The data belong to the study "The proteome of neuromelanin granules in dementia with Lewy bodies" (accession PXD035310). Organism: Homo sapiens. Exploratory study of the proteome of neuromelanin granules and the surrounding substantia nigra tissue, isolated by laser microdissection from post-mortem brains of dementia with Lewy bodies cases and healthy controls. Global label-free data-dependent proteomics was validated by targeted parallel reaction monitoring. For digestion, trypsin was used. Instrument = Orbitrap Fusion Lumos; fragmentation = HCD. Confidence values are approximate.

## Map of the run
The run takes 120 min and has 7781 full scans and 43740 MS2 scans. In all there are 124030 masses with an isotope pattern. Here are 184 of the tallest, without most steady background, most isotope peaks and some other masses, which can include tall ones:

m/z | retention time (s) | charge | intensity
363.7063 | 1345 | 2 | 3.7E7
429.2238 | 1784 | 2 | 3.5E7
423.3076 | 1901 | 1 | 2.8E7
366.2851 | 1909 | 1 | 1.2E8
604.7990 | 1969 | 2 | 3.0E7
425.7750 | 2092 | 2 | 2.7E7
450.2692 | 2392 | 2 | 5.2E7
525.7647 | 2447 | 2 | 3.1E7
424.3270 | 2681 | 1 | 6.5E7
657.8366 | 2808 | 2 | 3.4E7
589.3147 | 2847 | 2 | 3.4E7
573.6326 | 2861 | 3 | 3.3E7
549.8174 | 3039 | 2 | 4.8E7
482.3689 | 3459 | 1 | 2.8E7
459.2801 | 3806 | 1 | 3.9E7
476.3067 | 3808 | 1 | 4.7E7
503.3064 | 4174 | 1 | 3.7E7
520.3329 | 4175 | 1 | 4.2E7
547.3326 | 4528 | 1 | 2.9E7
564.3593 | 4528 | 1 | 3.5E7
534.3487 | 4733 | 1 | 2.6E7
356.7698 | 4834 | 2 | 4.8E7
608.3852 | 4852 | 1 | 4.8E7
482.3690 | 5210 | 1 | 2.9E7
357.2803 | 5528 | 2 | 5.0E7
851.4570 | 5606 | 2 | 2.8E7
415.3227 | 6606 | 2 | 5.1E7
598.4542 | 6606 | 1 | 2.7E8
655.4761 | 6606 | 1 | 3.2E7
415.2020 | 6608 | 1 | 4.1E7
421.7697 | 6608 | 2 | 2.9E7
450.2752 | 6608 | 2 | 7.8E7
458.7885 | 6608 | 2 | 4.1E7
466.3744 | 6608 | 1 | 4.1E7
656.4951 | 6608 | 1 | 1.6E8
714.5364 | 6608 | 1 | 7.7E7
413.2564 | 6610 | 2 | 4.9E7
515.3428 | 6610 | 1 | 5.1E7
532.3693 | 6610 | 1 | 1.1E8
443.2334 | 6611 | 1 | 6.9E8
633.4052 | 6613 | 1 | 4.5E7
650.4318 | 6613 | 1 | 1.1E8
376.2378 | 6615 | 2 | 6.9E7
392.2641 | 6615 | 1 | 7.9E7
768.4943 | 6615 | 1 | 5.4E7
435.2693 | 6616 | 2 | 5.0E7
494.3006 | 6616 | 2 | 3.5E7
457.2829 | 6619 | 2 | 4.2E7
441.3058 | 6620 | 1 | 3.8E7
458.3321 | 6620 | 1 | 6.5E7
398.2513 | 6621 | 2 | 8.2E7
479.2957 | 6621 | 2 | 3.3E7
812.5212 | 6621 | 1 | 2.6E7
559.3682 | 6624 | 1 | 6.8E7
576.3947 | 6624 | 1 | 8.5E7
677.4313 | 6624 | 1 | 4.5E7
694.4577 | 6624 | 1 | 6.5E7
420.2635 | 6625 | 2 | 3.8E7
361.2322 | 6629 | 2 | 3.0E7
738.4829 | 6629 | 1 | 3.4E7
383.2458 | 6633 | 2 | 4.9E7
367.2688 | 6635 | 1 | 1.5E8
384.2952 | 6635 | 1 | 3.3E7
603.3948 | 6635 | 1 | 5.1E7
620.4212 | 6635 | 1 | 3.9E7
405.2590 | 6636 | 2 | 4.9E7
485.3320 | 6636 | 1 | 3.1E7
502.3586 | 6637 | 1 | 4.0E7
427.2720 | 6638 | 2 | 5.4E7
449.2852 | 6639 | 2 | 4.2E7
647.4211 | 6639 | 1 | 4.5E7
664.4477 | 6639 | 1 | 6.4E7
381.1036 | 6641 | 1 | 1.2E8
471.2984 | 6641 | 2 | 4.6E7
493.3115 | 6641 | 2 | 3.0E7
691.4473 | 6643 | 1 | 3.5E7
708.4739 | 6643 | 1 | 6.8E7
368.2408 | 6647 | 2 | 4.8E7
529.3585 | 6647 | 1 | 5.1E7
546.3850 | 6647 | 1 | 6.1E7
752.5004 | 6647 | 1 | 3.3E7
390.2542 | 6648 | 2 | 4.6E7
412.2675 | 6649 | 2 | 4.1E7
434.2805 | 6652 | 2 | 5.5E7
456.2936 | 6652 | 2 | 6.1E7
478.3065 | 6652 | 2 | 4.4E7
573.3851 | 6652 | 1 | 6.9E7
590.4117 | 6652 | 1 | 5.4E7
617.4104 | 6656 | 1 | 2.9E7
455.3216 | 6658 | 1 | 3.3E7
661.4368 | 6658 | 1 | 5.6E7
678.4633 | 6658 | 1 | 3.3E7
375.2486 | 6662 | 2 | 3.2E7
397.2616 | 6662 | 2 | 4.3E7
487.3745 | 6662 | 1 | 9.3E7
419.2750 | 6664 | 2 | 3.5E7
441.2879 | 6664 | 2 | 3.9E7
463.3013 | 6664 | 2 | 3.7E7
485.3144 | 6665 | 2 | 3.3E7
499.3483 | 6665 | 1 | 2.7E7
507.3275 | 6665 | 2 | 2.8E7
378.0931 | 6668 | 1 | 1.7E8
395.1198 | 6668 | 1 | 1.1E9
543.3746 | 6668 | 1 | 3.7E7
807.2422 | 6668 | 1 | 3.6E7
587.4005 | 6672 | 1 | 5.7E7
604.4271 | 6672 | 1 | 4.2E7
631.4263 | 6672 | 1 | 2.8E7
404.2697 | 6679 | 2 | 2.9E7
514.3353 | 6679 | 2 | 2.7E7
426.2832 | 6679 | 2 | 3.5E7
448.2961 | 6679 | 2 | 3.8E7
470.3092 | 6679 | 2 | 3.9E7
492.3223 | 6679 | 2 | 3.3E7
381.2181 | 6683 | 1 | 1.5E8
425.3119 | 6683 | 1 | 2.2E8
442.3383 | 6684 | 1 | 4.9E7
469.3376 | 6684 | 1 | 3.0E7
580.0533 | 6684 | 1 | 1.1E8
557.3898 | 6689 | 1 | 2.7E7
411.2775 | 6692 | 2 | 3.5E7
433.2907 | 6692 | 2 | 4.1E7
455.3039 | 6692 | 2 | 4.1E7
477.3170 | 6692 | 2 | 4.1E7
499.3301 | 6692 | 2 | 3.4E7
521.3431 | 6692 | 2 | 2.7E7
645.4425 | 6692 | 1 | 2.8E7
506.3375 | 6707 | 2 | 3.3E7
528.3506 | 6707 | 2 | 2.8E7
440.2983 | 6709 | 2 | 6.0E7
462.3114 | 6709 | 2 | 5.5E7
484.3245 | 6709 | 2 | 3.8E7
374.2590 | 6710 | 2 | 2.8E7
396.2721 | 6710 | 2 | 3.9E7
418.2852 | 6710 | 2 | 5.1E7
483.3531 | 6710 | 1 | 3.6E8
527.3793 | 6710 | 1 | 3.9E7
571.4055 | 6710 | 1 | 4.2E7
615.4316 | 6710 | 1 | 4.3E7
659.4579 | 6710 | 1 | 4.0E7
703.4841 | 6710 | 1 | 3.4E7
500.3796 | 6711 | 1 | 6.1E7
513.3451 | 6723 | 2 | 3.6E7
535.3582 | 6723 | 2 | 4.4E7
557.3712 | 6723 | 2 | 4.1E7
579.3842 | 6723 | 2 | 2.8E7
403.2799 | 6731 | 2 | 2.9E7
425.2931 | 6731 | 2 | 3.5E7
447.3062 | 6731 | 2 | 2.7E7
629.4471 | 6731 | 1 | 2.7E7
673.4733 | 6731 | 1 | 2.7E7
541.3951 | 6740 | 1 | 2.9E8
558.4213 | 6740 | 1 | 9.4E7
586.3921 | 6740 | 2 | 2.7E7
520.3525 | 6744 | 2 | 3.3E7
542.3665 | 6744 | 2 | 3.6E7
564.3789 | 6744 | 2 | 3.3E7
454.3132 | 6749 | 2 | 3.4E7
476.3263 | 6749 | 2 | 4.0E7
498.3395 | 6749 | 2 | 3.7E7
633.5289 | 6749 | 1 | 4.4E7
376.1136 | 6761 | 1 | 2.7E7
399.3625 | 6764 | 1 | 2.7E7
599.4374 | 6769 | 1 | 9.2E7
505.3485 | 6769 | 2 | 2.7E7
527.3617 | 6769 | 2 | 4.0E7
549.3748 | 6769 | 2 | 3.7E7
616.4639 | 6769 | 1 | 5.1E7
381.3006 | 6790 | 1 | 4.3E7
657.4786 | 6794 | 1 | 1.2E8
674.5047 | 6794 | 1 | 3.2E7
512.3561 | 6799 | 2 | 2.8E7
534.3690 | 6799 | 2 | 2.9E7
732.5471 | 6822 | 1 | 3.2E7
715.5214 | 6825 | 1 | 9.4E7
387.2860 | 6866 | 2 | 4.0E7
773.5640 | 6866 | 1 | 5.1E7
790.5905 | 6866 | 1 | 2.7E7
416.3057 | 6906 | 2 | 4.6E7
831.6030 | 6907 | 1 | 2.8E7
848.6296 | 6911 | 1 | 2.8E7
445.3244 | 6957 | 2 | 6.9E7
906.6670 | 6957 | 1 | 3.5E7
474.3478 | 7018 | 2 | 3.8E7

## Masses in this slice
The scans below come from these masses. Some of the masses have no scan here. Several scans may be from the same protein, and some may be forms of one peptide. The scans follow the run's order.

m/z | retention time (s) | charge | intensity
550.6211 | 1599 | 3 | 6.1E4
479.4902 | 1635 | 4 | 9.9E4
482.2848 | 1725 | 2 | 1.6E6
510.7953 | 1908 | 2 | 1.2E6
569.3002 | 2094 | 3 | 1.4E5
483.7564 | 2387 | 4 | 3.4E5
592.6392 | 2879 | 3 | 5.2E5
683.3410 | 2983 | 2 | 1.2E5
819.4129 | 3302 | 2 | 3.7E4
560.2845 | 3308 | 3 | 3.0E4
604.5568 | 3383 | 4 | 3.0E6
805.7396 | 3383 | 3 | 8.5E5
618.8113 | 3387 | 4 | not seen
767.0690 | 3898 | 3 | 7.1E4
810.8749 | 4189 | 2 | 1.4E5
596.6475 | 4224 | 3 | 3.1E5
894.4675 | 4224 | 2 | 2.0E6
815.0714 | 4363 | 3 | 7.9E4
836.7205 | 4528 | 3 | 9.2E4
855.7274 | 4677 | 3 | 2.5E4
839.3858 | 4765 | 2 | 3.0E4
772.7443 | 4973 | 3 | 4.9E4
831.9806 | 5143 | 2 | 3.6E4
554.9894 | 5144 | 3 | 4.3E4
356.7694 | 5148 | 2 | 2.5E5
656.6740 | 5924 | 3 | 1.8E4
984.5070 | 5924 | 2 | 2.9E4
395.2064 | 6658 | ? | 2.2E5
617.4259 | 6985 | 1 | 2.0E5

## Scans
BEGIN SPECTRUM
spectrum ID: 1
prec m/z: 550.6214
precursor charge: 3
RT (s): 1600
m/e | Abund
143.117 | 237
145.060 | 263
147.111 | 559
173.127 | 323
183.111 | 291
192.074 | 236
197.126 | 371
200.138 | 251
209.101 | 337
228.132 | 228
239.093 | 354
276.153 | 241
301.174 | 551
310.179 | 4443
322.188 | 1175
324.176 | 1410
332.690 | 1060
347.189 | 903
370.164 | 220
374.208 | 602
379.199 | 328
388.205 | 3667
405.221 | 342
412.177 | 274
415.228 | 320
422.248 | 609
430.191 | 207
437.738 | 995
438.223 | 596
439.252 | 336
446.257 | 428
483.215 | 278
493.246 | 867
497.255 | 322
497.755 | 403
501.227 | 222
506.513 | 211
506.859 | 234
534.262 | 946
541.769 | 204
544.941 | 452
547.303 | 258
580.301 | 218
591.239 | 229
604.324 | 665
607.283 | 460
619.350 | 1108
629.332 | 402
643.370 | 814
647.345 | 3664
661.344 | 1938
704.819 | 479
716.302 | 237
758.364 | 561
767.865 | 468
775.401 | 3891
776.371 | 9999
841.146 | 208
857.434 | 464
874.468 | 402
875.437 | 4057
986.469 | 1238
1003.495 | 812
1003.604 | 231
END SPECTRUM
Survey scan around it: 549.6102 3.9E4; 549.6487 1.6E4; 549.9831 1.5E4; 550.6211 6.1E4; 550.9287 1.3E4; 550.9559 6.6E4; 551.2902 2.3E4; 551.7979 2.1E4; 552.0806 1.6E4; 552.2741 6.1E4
Sequence: ISEGFELLNSGQSIR, probability 60%
Marked peaks: 173.127 is a2; 183.111 is b2-18; 324.176 is y6^2; 437.738 is y8^2; 544.941 is prec-17^3; 629.332 is y6-18; 647.345 is y6; 758.364 is b7-18; 776.371 is b7; 857.434 is y8-17; 874.468 is y8; 986.469 is b9-17; 1003.495 is b9

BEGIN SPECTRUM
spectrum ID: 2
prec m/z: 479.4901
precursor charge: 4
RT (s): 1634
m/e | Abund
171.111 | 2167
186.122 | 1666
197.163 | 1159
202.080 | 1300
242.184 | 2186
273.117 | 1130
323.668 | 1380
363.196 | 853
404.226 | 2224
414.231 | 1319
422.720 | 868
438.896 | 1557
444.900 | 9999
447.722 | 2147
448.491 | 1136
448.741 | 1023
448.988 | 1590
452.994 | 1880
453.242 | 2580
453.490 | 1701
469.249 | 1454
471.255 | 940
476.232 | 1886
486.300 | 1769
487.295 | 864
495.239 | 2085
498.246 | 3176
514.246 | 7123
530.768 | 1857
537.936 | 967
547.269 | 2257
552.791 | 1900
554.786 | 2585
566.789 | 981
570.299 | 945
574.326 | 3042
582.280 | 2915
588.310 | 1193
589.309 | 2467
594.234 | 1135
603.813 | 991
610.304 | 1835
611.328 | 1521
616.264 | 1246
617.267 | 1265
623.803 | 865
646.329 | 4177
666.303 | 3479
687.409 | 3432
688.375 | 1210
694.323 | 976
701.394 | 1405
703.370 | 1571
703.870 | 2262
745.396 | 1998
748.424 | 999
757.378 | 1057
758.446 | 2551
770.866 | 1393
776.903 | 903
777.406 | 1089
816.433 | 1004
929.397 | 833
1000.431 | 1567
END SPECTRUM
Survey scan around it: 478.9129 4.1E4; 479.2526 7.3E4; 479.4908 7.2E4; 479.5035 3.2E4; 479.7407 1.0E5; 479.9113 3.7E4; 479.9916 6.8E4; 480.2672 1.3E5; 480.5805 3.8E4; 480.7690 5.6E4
Sequence: no peptide assigned

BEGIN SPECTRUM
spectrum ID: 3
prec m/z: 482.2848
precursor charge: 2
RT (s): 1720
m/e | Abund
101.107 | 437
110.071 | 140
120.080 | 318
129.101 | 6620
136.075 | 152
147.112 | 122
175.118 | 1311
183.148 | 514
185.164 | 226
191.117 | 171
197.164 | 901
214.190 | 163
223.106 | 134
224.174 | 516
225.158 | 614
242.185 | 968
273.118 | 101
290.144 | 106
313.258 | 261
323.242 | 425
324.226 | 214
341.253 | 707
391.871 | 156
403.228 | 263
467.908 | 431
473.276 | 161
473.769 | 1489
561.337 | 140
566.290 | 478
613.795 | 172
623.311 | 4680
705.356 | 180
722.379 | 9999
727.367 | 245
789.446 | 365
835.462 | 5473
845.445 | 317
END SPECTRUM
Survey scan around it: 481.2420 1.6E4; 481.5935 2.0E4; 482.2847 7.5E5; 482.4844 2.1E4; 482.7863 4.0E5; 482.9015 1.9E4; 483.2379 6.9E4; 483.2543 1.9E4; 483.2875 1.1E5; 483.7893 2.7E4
Sequence: KLVGYLDR, probability 99%
Marked peaks: 101.107 is a1; 136.075 is imm Y; 175.118 is y1; 214.190 is a2; 224.174 is b2-18; 225.158 is b2-17; 242.185 is b2; 273.118 is y2-17; 290.144 is y2; 313.258 is a3; 323.242 is b3-18; 324.226 is b3-17; 341.253 is b3; 403.228 is y3; 473.276 is prec-18^2; 473.769 is prec-17^2; 561.337 is b5; 566.290 is y4; 623.311 is y5; 705.356 is y6-17; 722.379 is y6; 789.446 is b7; 835.462 is y7

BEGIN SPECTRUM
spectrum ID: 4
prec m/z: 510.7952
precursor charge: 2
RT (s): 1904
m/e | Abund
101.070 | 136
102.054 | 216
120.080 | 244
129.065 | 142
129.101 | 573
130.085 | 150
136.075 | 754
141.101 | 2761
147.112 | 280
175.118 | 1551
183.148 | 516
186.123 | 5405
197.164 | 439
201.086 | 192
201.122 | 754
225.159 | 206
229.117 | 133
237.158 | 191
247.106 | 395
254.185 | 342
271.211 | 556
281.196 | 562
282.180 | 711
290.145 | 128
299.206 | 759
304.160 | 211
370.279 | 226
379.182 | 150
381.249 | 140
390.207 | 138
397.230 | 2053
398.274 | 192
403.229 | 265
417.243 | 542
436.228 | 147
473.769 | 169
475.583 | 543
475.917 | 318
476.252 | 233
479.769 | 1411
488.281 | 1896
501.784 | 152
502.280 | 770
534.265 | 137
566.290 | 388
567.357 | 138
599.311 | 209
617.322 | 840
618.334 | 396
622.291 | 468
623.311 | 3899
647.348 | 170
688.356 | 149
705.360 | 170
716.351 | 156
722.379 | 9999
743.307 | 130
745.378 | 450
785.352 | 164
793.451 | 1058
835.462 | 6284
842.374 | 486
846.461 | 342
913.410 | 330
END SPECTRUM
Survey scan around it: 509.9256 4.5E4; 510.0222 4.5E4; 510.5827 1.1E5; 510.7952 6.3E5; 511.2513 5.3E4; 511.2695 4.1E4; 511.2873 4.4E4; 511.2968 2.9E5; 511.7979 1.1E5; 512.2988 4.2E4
Compared with scan 3, the neutral mass is about 57.02 Da heavier. Shared peaks include that scan's y1, y2, y3, y4, y5, y6 and y7. Shifted by that mass: that scan's b2 to 299.206, b3 to 398.274, b7 to 846.461.
Sequence: [Carbamidomethyl]-KLVGYLDR, probability 65%; or K[Carbamidomethyl]LVGYLDR, probability 20%
Marked peaks under the best match: 136.075 is imm Y; 175.118 is y1; 186.123 is b1; 201.122 is internal LD-28; 229.117 is internal LD; 271.211 is a2; 281.196 is b2-18; 282.180 is b2-17; 290.145 is y2; 299.206 is b2; 370.279 is a3; 381.249 is b3-17; 398.274 is b3; 403.229 is y3; 501.784 is prec-18^2; 502.280 is prec-17^2; 566.290 is y4; 623.311 is y5; 722.379 is y6; 835.462 is y7; 846.461 is b7

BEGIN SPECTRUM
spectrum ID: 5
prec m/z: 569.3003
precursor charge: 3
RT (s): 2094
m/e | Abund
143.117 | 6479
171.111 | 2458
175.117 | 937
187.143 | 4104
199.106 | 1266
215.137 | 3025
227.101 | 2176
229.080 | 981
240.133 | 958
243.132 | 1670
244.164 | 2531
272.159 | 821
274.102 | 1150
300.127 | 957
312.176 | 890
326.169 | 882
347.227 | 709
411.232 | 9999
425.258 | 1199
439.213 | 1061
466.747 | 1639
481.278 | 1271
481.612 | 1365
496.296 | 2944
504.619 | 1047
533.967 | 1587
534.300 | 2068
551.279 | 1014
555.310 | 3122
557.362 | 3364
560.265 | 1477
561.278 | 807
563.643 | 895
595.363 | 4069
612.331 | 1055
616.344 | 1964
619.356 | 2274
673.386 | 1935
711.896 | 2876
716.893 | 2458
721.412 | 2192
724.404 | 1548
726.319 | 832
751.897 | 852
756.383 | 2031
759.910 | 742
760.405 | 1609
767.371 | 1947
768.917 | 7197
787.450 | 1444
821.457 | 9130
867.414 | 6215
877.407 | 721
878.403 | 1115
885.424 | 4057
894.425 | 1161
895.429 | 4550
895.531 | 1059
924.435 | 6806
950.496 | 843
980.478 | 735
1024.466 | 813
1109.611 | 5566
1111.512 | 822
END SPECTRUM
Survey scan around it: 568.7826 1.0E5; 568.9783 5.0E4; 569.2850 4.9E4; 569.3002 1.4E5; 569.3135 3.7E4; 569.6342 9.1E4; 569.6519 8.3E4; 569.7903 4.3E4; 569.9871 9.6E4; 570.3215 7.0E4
Sequence: [Carbamidomethyl]-DTGKTPVEPEVAIHR, probability 40%; or D[Carbamidomethyl]TGKTPVEPEVAIHR, probability 20%; or DTGK[Carbamidomethyl]TPVEPEVAIHR, probability 5%
Marked peaks under the best match: 175.117 is y1; 274.102 is b2; 312.176 is y2; 326.169 is internal PVE; 411.232 is y7^2; 425.258 is y3; 466.747 is y8-18^2; 496.296 is y4; 560.265 is b5; 595.363 is y5; 716.893 is y13^2; 724.404 is y6; 756.383 is b7; 821.457 is y7; 867.414 is b8-18; 885.424 is b8; 950.496 is y8; 1111.512 is b10

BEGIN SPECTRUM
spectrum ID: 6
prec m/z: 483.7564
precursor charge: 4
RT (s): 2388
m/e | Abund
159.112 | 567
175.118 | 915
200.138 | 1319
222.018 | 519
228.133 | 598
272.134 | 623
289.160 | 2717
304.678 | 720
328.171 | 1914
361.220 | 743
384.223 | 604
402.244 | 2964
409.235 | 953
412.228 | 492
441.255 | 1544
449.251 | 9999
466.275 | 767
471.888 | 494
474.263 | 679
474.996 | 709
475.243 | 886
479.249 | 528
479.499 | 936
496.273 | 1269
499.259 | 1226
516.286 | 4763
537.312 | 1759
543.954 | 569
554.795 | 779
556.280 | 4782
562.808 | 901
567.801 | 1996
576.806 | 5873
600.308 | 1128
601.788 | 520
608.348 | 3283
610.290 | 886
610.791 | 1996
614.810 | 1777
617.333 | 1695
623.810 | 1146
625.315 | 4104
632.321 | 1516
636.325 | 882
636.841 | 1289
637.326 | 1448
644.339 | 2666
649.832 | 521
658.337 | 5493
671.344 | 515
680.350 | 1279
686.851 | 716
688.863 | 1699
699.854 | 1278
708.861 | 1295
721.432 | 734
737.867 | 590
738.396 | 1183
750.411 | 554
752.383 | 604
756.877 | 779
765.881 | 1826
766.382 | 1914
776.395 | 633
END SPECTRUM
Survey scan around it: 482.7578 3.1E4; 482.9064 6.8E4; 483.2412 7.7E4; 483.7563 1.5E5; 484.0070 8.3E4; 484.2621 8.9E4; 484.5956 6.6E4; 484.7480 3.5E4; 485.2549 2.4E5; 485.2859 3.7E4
Sequence: [Carbamidomethyl]-RNLDIERPTYTNLNR, probability 70%
Marked peaks: 175.118 is y1; 200.138 is internal NL-28; 228.133 is internal NL; 272.134 is y2-17; 289.160 is y2; 328.171 is b2; 402.244 is y3; 441.255 is b3; 479.249 is prec-18^4; 479.499 is prec-17^4; 499.259 is y4-17; 516.286 is y4; 556.280 is b4; 567.801 is y9^2; 576.806 is b9^2; 600.308 is y5-17; 617.333 is y5; 623.810 is y10-17^2; 632.321 is y10^2; 658.337 is b10^2; 680.350 is y11-17^2; 688.863 is y11^2; 699.854 is b11-18^2; 708.861 is b11^2; 737.867 is y12-17^2; 756.877 is b12-18^2; 765.881 is b12^2; 766.382 is b12^2 13C

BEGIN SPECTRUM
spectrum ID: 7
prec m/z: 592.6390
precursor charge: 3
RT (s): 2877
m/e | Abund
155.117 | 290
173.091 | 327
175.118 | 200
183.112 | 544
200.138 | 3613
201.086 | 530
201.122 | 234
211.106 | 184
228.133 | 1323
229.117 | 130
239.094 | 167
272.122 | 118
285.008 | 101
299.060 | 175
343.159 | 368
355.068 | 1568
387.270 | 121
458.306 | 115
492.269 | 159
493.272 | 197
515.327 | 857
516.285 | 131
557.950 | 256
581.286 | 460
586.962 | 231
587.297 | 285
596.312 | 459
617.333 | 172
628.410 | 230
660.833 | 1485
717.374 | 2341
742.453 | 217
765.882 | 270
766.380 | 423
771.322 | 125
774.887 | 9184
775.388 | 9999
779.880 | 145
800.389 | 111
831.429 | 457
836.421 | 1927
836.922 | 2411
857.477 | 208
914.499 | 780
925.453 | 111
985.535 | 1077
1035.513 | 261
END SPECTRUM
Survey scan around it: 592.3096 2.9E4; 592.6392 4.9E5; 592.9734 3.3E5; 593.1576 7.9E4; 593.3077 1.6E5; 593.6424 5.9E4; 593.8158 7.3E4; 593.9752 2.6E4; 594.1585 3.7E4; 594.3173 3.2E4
Sequence: no confident match

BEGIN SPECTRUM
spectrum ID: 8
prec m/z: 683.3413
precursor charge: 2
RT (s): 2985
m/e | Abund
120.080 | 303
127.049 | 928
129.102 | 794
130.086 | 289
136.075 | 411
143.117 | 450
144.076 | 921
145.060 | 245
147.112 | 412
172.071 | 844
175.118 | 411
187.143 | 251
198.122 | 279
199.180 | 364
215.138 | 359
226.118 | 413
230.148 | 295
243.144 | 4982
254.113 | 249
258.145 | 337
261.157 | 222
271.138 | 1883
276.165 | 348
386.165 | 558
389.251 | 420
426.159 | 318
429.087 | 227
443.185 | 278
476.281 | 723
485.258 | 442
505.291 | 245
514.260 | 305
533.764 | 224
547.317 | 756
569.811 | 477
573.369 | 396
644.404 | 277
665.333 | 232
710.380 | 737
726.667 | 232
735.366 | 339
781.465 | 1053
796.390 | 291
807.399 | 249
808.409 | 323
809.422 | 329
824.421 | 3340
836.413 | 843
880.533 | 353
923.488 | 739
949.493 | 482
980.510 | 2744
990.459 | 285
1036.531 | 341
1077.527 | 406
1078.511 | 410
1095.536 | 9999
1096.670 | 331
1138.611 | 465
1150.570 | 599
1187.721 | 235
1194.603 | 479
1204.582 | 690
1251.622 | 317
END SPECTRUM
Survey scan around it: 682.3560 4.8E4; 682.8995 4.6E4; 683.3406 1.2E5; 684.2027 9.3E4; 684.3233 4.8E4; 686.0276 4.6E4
Sequence: [Carbamidomethyl]-NVDGVNYASITR, probability 80%
Marked peaks: 136.075 is imm Y; 144.076 is a1; 172.071 is b1; 175.118 is y1; 187.143 is internal IT-28; 215.138 is internal IT; 243.144 is a2; 254.113 is b2-17; 271.138 is b2; 276.165 is y2; 386.165 is b3; 389.251 is y3; 426.159 is b4-17; 443.185 is b4; 476.281 is y4; 547.317 is y5; 710.380 is y6; 807.399 is y7-17; 824.421 is y7; 923.488 is y8; 980.510 is y9; 1077.527 is y10-18; 1078.511 is y10-17; 1095.536 is y10; 1194.603 is y11

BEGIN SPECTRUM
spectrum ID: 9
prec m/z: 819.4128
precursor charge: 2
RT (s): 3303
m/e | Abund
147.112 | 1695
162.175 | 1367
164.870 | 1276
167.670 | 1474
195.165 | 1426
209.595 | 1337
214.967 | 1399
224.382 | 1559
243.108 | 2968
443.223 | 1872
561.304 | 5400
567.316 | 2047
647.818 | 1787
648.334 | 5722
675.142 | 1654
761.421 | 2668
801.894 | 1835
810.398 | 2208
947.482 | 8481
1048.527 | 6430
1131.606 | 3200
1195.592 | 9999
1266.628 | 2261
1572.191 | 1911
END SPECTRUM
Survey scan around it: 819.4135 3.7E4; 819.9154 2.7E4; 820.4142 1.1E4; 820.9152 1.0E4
Sequence: VTNGAFTGEISPGM[Oxidation]IK, probability 98%
Marked peaks: 147.112 is y1; 243.108 is internal NGA; 443.223 is b5; 561.304 is y5; 648.334 is y6; 761.421 is y7; 810.398 is prec-18^2; 947.482 is y9; 1048.527 is y10; 1195.592 is y11; 1266.628 is y12

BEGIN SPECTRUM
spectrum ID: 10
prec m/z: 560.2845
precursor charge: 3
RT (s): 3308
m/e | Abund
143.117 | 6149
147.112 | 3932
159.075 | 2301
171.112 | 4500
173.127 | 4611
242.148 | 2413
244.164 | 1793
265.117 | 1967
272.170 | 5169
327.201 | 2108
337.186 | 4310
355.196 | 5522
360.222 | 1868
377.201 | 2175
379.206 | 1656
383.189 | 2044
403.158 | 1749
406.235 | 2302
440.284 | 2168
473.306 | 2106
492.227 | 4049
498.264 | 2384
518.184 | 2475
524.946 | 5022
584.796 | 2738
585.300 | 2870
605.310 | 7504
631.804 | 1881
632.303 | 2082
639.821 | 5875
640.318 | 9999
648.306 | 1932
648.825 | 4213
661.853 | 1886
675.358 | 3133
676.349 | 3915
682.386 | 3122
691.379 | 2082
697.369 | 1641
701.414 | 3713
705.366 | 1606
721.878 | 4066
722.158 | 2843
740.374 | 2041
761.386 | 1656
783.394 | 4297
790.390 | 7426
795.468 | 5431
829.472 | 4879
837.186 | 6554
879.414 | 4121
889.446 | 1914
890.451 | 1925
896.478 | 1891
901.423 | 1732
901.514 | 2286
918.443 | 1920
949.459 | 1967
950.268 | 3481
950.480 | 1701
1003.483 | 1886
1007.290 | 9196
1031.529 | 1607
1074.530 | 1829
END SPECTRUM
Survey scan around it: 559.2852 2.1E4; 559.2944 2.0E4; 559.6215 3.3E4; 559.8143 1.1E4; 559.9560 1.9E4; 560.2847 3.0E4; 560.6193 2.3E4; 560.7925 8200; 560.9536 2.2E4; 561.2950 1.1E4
Sequence: [Gln->pyro-Glu]-QASIQHIQNAIDTEK, probability 99%
Marked peaks: 147.112 is y1; 355.196 is a4; 377.201 is y3; 379.206 is internal IQH; 383.189 is b4; 492.227 is y4; 584.796 is y10^2; 585.300 is b11-18^2; 605.310 is y5; 639.821 is y11-18^2; 640.318 is y11-17^2; 648.306 is b6; 648.825 is y11^2; 676.349 is y6; 705.366 is y12^2; 740.374 is y13-17^2; 761.386 is b7; 790.390 is y7; 889.446 is b8; 890.451 is b8 13C; 901.423 is y8-17; 918.443 is y8; 1003.483 is b9; 1031.529 is y9; 1074.530 is b10

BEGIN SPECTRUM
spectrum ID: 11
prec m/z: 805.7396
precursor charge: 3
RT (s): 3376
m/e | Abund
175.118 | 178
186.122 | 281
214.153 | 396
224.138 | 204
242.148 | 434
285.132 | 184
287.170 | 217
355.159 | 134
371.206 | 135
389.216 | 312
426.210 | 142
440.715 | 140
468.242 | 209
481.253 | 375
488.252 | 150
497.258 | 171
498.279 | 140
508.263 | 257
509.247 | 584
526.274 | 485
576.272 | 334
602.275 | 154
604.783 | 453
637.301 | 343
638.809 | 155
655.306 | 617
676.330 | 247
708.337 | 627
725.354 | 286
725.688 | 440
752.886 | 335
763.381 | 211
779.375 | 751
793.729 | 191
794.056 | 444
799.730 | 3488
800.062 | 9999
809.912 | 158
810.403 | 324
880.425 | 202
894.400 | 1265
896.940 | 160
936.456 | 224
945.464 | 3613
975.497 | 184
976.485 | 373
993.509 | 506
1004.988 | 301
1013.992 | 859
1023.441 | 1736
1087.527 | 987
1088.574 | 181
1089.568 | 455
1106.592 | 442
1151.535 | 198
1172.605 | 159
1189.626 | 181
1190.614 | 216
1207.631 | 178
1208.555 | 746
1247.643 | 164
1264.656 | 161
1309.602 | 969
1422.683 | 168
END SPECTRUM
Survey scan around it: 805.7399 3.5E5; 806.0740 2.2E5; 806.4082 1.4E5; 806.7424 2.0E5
Sequence: QLFHPEQLITGKEDAANNYAR, probability 99%
Marked peaks: 175.118 is y1; 186.122 is internal GK; 214.153 is a2; 224.138 is b2-18; 242.148 is b2; 285.132 is internal FH; 287.170 is internal TGK; 355.159 is internal PEQ; 371.206 is b3-18; 389.216 is b3; 440.715 is b7^2; 468.242 is internal PEQL; 488.252 is b8-18^2; 497.258 is b8^2; 498.279 is a4; 508.263 is b4-18; 509.247 is b4-17; 526.274 is b4; 576.272 is y10^2; 604.783 is y11^2; 637.301 is y5; 655.306 is y12^2; 676.330 is y18^3; 708.337 is y6; 725.354 is y19^3; 725.688 is y19^3 13C; 752.886 is b13-17^2; 779.375 is y7; 799.730 is prec-18^3; 800.062 is prec-17^3; 809.912 is b14-18^2; 810.403 is b14-17^2; 880.425 is b7; 894.400 is y8; 896.940 is y16^2; 936.456 is y17-18^2; 945.464 is y17^2; 975.497 is b8-18; 976.485 is b8-17; 993.509 is b8; 1004.988 is y18-18^2; 1013.992 is y18^2; 1023.441 is y9; 1087.527 is y19^2; 1088.574 is b9-18; 1089.568 is b9-17; 1106.592 is b9; 1151.535 is y10; 1189.626 is b10-18; 1190.614 is b10-17; 1207.631 is b10; 1208.555 is y11; 1247.643 is b11-17; 1264.656 is b11; 1309.602 is y12; 1422.683 is y13

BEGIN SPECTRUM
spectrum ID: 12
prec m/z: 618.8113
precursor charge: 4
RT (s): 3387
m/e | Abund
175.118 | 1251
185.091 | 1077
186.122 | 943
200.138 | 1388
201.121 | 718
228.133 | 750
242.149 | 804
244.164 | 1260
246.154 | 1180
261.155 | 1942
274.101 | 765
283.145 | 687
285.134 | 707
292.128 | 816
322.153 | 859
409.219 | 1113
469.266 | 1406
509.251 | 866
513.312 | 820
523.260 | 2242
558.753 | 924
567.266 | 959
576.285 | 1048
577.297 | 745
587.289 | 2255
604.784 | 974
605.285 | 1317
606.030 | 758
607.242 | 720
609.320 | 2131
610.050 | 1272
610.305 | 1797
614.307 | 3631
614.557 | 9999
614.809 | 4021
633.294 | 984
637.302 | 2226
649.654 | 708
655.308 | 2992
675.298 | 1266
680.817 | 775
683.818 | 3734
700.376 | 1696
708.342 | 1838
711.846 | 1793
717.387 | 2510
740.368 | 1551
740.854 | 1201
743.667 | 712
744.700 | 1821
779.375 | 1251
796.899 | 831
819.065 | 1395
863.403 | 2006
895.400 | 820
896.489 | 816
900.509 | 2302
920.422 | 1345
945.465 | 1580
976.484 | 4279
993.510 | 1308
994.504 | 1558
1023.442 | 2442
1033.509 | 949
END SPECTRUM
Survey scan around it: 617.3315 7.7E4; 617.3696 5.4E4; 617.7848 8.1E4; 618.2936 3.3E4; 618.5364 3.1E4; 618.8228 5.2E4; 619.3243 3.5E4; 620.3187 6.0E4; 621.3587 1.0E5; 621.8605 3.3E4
Compared with scan 11, this peptide measures about 57.02 Da heavier. Shared peaks include that scan's b2, b8, y1, y5, y6, y7 and y9. Shifted by that mass, divided by the ion's charge: scan 11's y10^2 to 604.784, y11^2 to 633.294, y12^2 to 683.818.
Sequence: QLFHPEQLITGK[Carbamidomethyl]EDAANNYAR, probability 65%; or QLFHPEQLITGKED[Carbamidomethyl]AANNYAR, probability 5%
Marked peaks under the best match: 175.118 is y1; 242.149 is b2; 246.154 is y2; 285.134 is internal FH; 409.219 is y3; 509.251 is b4-17; 523.260 is y4; 604.784 is y10^2; 605.285 is y10^2 13C; 614.307 is prec-18^4; 614.557 is prec-17^4; 614.809 is prec-17^4 13C; 633.294 is y11^2; 637.302 is y5; 649.654 is y17^3; 675.298 is y12-17^2; 683.818 is y12^2; 708.342 is y6; 779.375 is y7; 796.899 is y14^2; 863.403 is b7-17; 976.484 is b8-17; 993.510 is b8; 994.504 is b8 13C; 1023.442 is y9; 1033.509 is y18-18^2

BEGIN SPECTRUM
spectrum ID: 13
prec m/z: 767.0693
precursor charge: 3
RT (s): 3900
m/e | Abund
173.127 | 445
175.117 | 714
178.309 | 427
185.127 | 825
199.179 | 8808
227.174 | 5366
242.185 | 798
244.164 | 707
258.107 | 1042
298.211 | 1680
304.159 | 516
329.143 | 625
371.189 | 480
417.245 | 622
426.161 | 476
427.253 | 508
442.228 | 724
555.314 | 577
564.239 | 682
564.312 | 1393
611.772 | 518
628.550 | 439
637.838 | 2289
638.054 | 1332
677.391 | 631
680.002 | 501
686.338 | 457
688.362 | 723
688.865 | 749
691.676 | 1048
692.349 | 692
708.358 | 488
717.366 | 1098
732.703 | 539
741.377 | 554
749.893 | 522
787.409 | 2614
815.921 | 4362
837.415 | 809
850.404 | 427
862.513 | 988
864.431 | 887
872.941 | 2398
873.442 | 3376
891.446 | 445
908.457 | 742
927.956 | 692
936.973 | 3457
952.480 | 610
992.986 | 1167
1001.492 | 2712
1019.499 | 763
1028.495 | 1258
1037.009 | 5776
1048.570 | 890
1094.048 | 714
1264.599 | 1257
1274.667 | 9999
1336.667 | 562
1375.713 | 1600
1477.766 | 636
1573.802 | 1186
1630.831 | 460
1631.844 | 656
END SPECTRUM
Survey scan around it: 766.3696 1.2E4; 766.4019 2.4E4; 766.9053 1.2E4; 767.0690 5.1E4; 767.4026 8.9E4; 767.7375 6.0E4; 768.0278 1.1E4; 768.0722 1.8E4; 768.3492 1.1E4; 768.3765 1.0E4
Sequence: IIAEGANGPTTPEADK[Carbamidomethyl]IFLER, probability 85%
Marked peaks: 175.117 is y1; 185.127 is internal IA; 199.179 is a2; 227.174 is b2; 258.107 is internal AEG; 298.211 is b3; 304.159 is y2; 329.143 is internal AEGA; 371.189 is internal IAEG; 417.245 is y3; 427.253 is b4; 555.314 is b6; 564.312 is y4; 637.838 is y10^2; 677.391 is y5; 688.362 is y11^2; 688.865 is y11^2 13C; 691.676 is y19^3; 708.358 is b8-18; 787.409 is y13^2; 815.921 is y14^2; 862.513 is y6; 864.431 is y15-17^2; 872.941 is y15^2; 873.442 is y15^2 13C; 908.457 is y16^2; 927.956 is y17-18^2; 936.973 is y17^2; 992.986 is y18-17^2; 1001.492 is y18^2; 1028.495 is y19-17^2; 1037.009 is y19^2; 1048.570 is y8; 1274.667 is y10; 1375.713 is y11; 1573.802 is y13; 1630.831 is y14; 1631.844 is y14 13C

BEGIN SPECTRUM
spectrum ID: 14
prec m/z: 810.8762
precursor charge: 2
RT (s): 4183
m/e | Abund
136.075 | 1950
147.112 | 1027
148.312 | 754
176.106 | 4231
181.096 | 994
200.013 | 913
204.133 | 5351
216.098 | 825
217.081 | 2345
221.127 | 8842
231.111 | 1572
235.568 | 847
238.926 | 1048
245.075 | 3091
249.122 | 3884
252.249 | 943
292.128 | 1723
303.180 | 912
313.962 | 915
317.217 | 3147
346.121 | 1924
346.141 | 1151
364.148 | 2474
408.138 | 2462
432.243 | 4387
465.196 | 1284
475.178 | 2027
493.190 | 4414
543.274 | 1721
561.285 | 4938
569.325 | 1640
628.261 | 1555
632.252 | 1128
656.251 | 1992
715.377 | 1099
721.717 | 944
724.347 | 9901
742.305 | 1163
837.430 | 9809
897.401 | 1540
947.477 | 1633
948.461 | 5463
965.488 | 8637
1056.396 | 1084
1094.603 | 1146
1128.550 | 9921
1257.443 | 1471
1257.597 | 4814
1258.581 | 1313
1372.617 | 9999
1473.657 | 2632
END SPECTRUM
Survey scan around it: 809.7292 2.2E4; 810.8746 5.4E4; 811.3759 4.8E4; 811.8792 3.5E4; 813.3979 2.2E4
Sequence: FTDEYQLYEDIGK, probability 99%
Marked peaks: 136.075 is imm Y; 147.112 is y1; 204.133 is y2; 217.081 is internal TD; 221.127 is a2; 231.111 is b2-18; 245.075 is internal DE; 249.122 is b2; 292.128 is internal YQ; 317.217 is y3; 346.121 is internal TDE; 346.141 is b3-18; 364.148 is b3; 408.138 is internal DEY; 432.243 is y4; 465.196 is a4; 475.178 is b4-18; 493.190 is b4; 543.274 is y5-18; 561.285 is y5; 628.261 is a5; 656.251 is b5; 724.347 is y6; 837.430 is y7; 897.401 is b7; 947.477 is y8-18; 948.461 is y8-17; 965.488 is y8; 1128.550 is y9; 1257.597 is y10; 1372.617 is y11; 1473.657 is y12

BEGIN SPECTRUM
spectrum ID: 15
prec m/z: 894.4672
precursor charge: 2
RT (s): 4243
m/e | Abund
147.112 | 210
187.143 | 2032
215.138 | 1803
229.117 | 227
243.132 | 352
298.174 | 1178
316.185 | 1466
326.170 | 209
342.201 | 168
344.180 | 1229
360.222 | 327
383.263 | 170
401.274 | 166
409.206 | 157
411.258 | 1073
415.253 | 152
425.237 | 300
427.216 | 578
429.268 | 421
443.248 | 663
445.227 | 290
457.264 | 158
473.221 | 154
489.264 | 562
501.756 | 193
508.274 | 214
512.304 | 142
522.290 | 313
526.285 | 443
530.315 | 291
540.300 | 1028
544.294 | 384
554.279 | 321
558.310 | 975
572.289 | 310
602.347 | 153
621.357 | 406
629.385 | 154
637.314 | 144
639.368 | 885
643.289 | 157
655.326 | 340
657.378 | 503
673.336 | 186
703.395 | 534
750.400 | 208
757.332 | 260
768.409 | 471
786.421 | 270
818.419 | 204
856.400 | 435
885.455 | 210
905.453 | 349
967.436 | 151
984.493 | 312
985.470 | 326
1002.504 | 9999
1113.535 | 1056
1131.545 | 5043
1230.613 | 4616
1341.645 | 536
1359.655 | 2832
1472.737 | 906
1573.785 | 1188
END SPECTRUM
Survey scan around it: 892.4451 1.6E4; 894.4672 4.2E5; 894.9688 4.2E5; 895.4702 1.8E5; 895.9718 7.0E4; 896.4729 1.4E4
Sequence: TITLEVEPSDTIENVK, probability 99%
Marked peaks: 147.112 is y1; 187.143 is a2; 215.138 is b2; 229.117 is internal EV; 243.132 is internal LE; 298.174 is b3-18; 316.185 is b3; 326.170 is internal VEP; 342.201 is internal LEV; 344.180 is internal TLE; 360.222 is y3; 401.274 is a4; 411.258 is b4-18; 429.268 is b4; 443.248 is internal TLEV; 457.264 is internal ITLE; 489.264 is y4; 501.756 is y9^2; 530.315 is a5; 540.300 is b5-18; 558.310 is b5; 602.347 is y5; 629.385 is a6; 639.368 is b6-18; 643.289 is internal PSDTIE; 657.378 is b6; 703.395 is y6; 768.409 is b7-18; 786.421 is b7; 818.419 is y7; 885.455 is prec-18^2; 905.453 is y8; 984.493 is y9-18; 985.470 is y9-17; 1002.504 is y9; 1113.535 is y10-18; 1131.545 is y10; 1230.613 is y11; 1341.645 is y12-18; 1359.655 is y12; 1472.737 is y13; 1573.785 is y14

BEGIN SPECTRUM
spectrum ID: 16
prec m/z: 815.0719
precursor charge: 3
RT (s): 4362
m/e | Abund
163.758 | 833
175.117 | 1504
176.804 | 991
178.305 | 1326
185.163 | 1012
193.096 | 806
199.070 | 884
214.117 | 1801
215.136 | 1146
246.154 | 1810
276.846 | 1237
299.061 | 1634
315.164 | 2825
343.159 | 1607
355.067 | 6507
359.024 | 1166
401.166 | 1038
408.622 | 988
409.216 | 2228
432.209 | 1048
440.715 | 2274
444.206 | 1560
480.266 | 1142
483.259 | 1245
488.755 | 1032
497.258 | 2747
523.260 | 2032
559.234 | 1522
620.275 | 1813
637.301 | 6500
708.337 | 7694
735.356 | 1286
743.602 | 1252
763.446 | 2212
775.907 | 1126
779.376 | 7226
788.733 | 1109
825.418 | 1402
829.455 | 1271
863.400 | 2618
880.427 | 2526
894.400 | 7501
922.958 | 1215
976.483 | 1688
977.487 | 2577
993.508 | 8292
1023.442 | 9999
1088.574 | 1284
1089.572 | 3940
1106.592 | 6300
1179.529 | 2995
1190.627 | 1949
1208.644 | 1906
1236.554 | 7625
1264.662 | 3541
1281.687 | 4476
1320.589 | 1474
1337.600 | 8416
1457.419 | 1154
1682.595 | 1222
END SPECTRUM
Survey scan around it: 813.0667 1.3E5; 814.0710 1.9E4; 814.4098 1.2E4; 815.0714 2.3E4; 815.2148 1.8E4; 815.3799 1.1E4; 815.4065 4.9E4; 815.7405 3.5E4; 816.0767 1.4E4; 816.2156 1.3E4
Against scan 11, this peptide measures about 28.00 Da heavier. Recurring here: that scan's b9, b11, y1, y5, y6, y7, y8 and y9. Shifted by that mass: that scan's y10 to 1179.529, y11 to 1236.554, y12 to 1337.600.
Sequence: QLFHPEQLITGK[Formyl]EDAANNYAR, probability 90%
Marked peaks: 175.117 is y1; 214.117 is internal GK[Formyl]; 215.136 is internal IT; 246.154 is y2; 315.164 is internal TGK[Formyl]; 343.159 is internal GK[Formyl]E; 401.166 is internal K[Formyl]ED; 409.216 is y3; 440.715 is b7^2; 444.206 is internal TGK[Formyl]E; 497.258 is b8^2; 523.260 is y4; 620.275 is y5-17; 637.301 is y5; 708.337 is y6; 779.376 is y7; 863.400 is b7-17; 880.427 is b7; 894.400 is y8; 976.483 is b8-17; 993.508 is b8; 1023.442 is y9; 1088.574 is b9-18; 1089.572 is b9-17; 1106.592 is b9; 1179.529 is y10; 1236.554 is y11; 1264.662 is b11; 1337.600 is y12

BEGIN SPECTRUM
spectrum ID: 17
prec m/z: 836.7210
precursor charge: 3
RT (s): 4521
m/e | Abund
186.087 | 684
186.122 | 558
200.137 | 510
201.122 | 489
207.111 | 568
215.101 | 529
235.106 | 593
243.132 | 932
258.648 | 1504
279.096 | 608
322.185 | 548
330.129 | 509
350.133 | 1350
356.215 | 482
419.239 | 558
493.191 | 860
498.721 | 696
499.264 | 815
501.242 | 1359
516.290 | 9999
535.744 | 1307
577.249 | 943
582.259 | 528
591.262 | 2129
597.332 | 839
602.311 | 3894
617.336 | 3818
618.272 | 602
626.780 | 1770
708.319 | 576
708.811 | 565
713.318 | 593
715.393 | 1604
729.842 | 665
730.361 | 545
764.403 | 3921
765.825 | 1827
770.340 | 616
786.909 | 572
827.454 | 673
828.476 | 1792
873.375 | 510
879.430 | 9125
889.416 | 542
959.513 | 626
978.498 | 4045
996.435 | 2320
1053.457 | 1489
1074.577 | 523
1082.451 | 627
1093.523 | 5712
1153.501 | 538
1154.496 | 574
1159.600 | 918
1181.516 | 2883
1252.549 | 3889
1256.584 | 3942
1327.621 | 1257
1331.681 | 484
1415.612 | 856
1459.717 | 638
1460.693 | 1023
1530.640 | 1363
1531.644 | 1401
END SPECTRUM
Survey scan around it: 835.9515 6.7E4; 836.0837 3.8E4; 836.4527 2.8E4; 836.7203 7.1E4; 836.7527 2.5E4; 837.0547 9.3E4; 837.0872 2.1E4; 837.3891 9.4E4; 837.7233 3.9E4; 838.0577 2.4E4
Sequence: VTYHPDGPEGQAYDVDFTPPFR, probability 99%
Marked peaks: 186.087 is internal GQ; 201.122 is b2; 207.111 is internal AY-28; 215.101 is internal DV; 235.106 is internal AY; 258.648 is y4^2; 279.096 is internal YD; 322.185 is y2; 330.129 is internal DVD; 350.133 is internal AYD; 419.239 is y3; 493.191 is internal YDVD; 498.721 is b9^2; 499.264 is y4-17; 501.242 is b4; 516.290 is y4; 582.259 is b11-18^2; 591.262 is b11^2; 617.336 is y5; 618.272 is b12-17^2; 626.780 is b12^2; 713.318 is b6; 764.403 is y6; 765.825 is b14^2; 770.340 is b7; 879.430 is y7; 978.498 is y8; 996.435 is b9; 1053.457 is b10; 1093.523 is y9; 1181.516 is b11; 1252.549 is b12; 1256.584 is y10; 1327.621 is y11; 1415.612 is b13; 1530.640 is b14; 1531.644 is b14 13C

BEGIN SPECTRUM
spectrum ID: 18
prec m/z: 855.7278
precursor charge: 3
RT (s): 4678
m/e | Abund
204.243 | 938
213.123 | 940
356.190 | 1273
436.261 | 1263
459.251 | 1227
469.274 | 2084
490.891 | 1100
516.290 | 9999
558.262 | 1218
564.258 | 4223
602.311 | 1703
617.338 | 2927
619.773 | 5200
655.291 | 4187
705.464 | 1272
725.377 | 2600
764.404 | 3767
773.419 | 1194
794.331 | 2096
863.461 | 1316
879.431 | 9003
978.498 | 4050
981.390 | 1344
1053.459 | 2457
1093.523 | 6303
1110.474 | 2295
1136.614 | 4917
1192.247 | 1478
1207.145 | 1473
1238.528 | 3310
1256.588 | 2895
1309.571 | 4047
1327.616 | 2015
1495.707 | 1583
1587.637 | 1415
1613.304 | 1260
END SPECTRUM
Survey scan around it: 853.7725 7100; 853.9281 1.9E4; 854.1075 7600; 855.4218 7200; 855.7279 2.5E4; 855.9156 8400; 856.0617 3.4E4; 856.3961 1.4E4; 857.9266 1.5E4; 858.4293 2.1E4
Sequence: VTYH[Carbamidomethyl]PDGPEGQAYDVDFTPPFR, probability 45%; or [Carbamidomethyl]-VTYHPDGPEGQAYDVDFTPPFR, probability 15%
Marked peaks under the best match: 516.290 is y4; 558.262 is b4; 617.338 is y5; 619.773 is b11^2; 655.291 is b12^2; 764.404 is y6; 794.331 is b14^2; 879.431 is y7; 978.498 is y8; 1053.459 is b9; 1093.523 is y9; 1110.474 is b10; 1238.528 is b11; 1256.588 is y10; 1309.571 is b12; 1327.616 is y11

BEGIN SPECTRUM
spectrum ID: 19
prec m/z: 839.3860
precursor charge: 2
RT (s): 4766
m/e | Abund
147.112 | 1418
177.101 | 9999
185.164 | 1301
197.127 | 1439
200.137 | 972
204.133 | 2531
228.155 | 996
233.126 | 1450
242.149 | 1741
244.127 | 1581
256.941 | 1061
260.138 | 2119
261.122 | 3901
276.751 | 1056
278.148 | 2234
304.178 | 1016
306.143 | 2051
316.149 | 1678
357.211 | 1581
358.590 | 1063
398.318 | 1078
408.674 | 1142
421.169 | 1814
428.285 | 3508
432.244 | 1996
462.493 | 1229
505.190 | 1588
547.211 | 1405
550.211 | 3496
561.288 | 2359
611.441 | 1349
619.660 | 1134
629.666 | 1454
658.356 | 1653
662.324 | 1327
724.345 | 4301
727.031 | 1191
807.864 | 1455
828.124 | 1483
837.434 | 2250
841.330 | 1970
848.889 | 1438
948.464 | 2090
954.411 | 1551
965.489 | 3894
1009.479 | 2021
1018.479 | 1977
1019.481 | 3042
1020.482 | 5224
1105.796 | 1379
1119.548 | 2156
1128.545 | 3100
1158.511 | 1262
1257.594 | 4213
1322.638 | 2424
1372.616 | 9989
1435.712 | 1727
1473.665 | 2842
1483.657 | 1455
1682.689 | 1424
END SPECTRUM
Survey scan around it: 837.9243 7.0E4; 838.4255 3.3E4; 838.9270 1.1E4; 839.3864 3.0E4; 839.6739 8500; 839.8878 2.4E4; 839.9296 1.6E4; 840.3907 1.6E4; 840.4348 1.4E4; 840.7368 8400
Against scan 14, the neutral mass is about 57.02 Da heavier. Shared peaks include that scan's y5, y6, y7, y8, y9, y10, y11 and y12. Moved by the same mass: that scan's b2 to 306.143, b3 to 421.169, b4 to 550.211, b7 to 954.411.
Sequence: [Carbamidomethyl]-FTDEYQLYEDIGK, probability 85%
Marked peaks: 147.112 is y1; 177.101 is a1; 204.133 is y2; 242.149 is internal QL; 278.148 is a2; 306.143 is b2; 421.169 is b3; 432.244 is y4; 550.211 is b4; 561.288 is y5; 724.345 is y6; 837.434 is y7; 841.330 is b6; 948.464 is y8-17; 954.411 is b7; 965.489 is y8; 1128.545 is y9; 1257.594 is y10; 1372.616 is y11; 1473.665 is y12

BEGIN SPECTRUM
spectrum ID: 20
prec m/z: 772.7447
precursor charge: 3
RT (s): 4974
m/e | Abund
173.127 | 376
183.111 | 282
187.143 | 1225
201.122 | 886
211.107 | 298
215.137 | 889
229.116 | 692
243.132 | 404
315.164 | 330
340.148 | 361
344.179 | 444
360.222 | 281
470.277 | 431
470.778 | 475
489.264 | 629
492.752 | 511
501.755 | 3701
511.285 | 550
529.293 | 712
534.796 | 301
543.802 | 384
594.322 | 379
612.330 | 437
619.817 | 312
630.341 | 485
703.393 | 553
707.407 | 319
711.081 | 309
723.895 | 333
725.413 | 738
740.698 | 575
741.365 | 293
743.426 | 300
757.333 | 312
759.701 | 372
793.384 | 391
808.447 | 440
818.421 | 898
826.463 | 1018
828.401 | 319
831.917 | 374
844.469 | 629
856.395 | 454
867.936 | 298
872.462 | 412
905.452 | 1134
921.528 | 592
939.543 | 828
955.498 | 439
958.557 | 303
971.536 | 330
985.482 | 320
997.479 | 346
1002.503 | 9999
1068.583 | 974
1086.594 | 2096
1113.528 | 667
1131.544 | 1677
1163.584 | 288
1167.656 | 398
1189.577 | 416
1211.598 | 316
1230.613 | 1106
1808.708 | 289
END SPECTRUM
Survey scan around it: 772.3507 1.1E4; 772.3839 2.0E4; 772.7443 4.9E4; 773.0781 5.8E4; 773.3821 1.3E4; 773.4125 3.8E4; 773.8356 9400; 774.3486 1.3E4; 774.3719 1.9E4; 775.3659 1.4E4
Compared with scan 15, this peptide measures about 528.29 Da heavier. The peaks in common include scan 15's y4, y6, y7, y8, y9, y9^2, y10 and y11. Shifted by that mass: scan 15's b2 to 743.426 (b7 here), b3 to 844.469 (b8 here), b5 to 1086.594 (b10 here).
Sequence: [Formyl]-TLTGKTITLEVEPSDTIENVK, probability 65%; or TLTGK[Formyl]TITLEVEPSDTIENVK, probability 20%
Marked peaks under the best match: 201.122 is internal EV-28; 211.107 is internal EV-18; 215.137 is a2; 229.116 is internal EV; 243.132 is b2; 344.179 is b3; 360.222 is y3; 470.277 is b9-18^2; 470.778 is b9-18^2 13C; 489.264 is y4; 492.752 is y9-18^2; 501.755 is y9^2; 511.285 is b5-18; 529.293 is b5; 534.796 is b10-18^2; 543.802 is b10^2; 612.330 is b6-18; 630.341 is b6; 703.393 is y6; 725.413 is b7-18; 743.426 is b7; 818.421 is y7; 826.463 is b8-18; 844.469 is b8; 905.452 is y8; 939.543 is b9-18; 985.482 is y9-17; 1002.503 is y9; 1068.583 is b10-18; 1086.594 is b10; 1113.528 is y10-18; 1131.544 is y10; 1167.656 is b11-18; 1230.613 is y11

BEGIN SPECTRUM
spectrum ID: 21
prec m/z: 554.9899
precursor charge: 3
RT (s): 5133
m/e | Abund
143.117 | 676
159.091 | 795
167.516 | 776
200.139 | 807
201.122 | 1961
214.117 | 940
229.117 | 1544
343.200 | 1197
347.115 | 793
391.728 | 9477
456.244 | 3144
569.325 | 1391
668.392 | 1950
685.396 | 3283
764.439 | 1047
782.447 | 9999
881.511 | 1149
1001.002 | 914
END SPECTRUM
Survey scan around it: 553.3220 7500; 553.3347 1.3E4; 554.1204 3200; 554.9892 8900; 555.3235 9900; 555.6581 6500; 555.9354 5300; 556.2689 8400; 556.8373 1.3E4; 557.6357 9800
Sequence: DIQVIVNVPPTIQAR, probability 99%
Marked peaks: 201.122 is a2; 214.117 is internal VN; 229.117 is b2; 343.200 is y6^2; 391.728 is y7^2; 456.244 is b4; 569.325 is b5; 668.392 is b6; 685.396 is y6; 782.447 is b7; 881.511 is b8

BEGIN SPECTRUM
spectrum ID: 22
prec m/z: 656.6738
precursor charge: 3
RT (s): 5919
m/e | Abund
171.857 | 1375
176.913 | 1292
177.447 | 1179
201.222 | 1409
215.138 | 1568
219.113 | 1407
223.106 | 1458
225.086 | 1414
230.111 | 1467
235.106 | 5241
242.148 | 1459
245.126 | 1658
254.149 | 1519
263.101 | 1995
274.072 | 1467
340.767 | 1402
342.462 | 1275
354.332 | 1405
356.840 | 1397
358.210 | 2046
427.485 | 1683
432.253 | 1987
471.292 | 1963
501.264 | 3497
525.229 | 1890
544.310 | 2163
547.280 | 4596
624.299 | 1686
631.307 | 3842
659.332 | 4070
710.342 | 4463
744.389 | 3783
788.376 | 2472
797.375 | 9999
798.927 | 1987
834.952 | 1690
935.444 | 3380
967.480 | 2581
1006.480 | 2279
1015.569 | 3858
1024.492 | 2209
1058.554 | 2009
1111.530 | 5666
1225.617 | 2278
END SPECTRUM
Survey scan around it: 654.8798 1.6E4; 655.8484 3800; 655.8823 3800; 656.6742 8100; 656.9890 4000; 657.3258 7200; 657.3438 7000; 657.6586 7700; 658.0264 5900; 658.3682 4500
Sequence: SGEPFIILSGGLSYDTVGR, probability 99%
Marked peaks: 358.210 is internal PFI; 432.253 is y4; 471.292 is internal PFII; 547.280 is y5; 631.307 is b6; 710.342 is y6; 744.389 is b7; 797.375 is y7; 967.480 is y9; 1006.480 is y10-18; 1024.492 is y10; 1058.554 is b11; 1111.530 is y11

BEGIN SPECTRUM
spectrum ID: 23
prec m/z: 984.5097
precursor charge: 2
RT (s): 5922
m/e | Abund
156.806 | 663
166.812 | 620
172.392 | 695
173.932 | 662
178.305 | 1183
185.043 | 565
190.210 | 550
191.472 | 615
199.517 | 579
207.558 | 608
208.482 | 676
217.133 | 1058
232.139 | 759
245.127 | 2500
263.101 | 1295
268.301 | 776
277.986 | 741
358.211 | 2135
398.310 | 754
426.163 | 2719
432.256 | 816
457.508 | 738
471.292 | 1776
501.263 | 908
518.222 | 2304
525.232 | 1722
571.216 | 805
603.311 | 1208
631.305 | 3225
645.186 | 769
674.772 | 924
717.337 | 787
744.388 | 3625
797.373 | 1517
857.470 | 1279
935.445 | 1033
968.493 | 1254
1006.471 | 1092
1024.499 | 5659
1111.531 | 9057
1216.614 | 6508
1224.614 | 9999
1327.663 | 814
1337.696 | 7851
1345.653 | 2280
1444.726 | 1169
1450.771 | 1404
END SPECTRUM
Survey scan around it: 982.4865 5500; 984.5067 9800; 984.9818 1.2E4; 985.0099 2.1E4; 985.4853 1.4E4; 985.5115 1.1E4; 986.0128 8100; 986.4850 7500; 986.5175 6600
Same neutral mass as scan 22, at another charge and at about the same time. Recurring here: scan 22's b6, b7, y4, y7, y10 and y11.
Sequence: SGEPFIILSGGLSYDTVGR, probability 90%
Marked peaks: 217.133 is internal PF-28; 232.139 is y2; 245.127 is internal PF; 358.211 is internal PFI; 432.256 is y4; 471.292 is internal PFII; 518.222 is b5; 603.311 is a6; 631.305 is b6; 744.388 is b7; 797.373 is y7; 857.470 is b8; 1024.499 is y10; 1111.531 is y11; 1224.614 is y12; 1337.696 is y13; 1450.771 is y14

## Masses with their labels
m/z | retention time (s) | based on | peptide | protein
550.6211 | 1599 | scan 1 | ISEGFELLNSGQSIR (uncertain) | ADH7, if the peptide is right
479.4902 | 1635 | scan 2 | unassigned | -
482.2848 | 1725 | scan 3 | KLVGYLDR | PSAP
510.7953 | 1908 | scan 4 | [Carbamidomethyl]-KLVGYLDR (site uncertain) | PSAP
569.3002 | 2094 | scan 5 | [Carbamidomethyl]-DTGKTPVEPEVAIHR (only a guess) | RPS20, if the peptide is right
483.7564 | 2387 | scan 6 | [Carbamidomethyl]-RNLDIERPTYTNLNR (uncertain) | TUBA1A (or a close relative), if the peptide is right
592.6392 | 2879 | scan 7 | unassigned | -
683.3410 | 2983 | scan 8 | [Carbamidomethyl]-NVDGVNYASITR (uncertain) | CTSZ, if the peptide is right
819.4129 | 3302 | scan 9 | VTNGAFTGEISPGM[Oxidation]IK | TPI1
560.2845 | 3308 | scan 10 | [Gln->pyro-Glu]-QASIQHIQNAIDTEK | ATP5PB
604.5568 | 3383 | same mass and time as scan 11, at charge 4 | QLFHPEQLITGKEDAANNYAR | TUBA1A (or a close relative)
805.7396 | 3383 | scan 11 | QLFHPEQLITGKEDAANNYAR | TUBA1A (or a close relative)
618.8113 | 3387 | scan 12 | QLFHPEQLITGK[Carbamidomethyl]EDAANNYAR (uncertain) | TUBA1A (or a close relative), if the peptide is right
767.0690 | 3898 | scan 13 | IIAEGANGPTTPEADK[Carbamidomethyl]IFLER | GLUD1 (or a close relative)
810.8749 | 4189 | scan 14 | FTDEYQLYEDIGK | CAMK2B
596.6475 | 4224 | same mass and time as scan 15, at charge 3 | TITLEVEPSDTIENVK | RPS27A (or a close relative)
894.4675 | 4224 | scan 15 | TITLEVEPSDTIENVK | RPS27A (or a close relative)
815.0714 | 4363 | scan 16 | QLFHPEQLITGK[Formyl]EDAANNYAR | TUBA1A (or a close relative)
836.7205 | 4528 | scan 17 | VTYHPDGPEGQAYDVDFTPPFR | KARS1
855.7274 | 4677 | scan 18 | VTYH[Carbamidomethyl]PDGPEGQAYDVDFTPPFR (only a guess) | KARS1, if the peptide is right
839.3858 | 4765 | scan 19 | [Carbamidomethyl]-FTDEYQLYEDIGK | CAMK2B
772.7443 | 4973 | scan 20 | [Formyl]-TLTGKTITLEVEPSDTIENVK (site uncertain) | RPS27A (or a close relative)
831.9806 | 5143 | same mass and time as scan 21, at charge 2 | DIQVIVNVPPTIQAR | NCAM1
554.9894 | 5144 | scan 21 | DIQVIVNVPPTIQAR | NCAM1
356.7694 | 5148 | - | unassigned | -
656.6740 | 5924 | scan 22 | SGEPFIILSGGLSYDTVGR | STXBP5
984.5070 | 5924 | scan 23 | SGEPFIILSGGLSYDTVGR | STXBP5
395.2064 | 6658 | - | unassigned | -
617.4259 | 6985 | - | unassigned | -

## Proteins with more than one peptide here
- Scans 15 and 20: 2 peptides of Ubiquitin-ribosomal protein eS31 fusion protein (RPS27A, P62979). These scans cover residues 7-27 of its 156 residues. Each could also come from a close relative.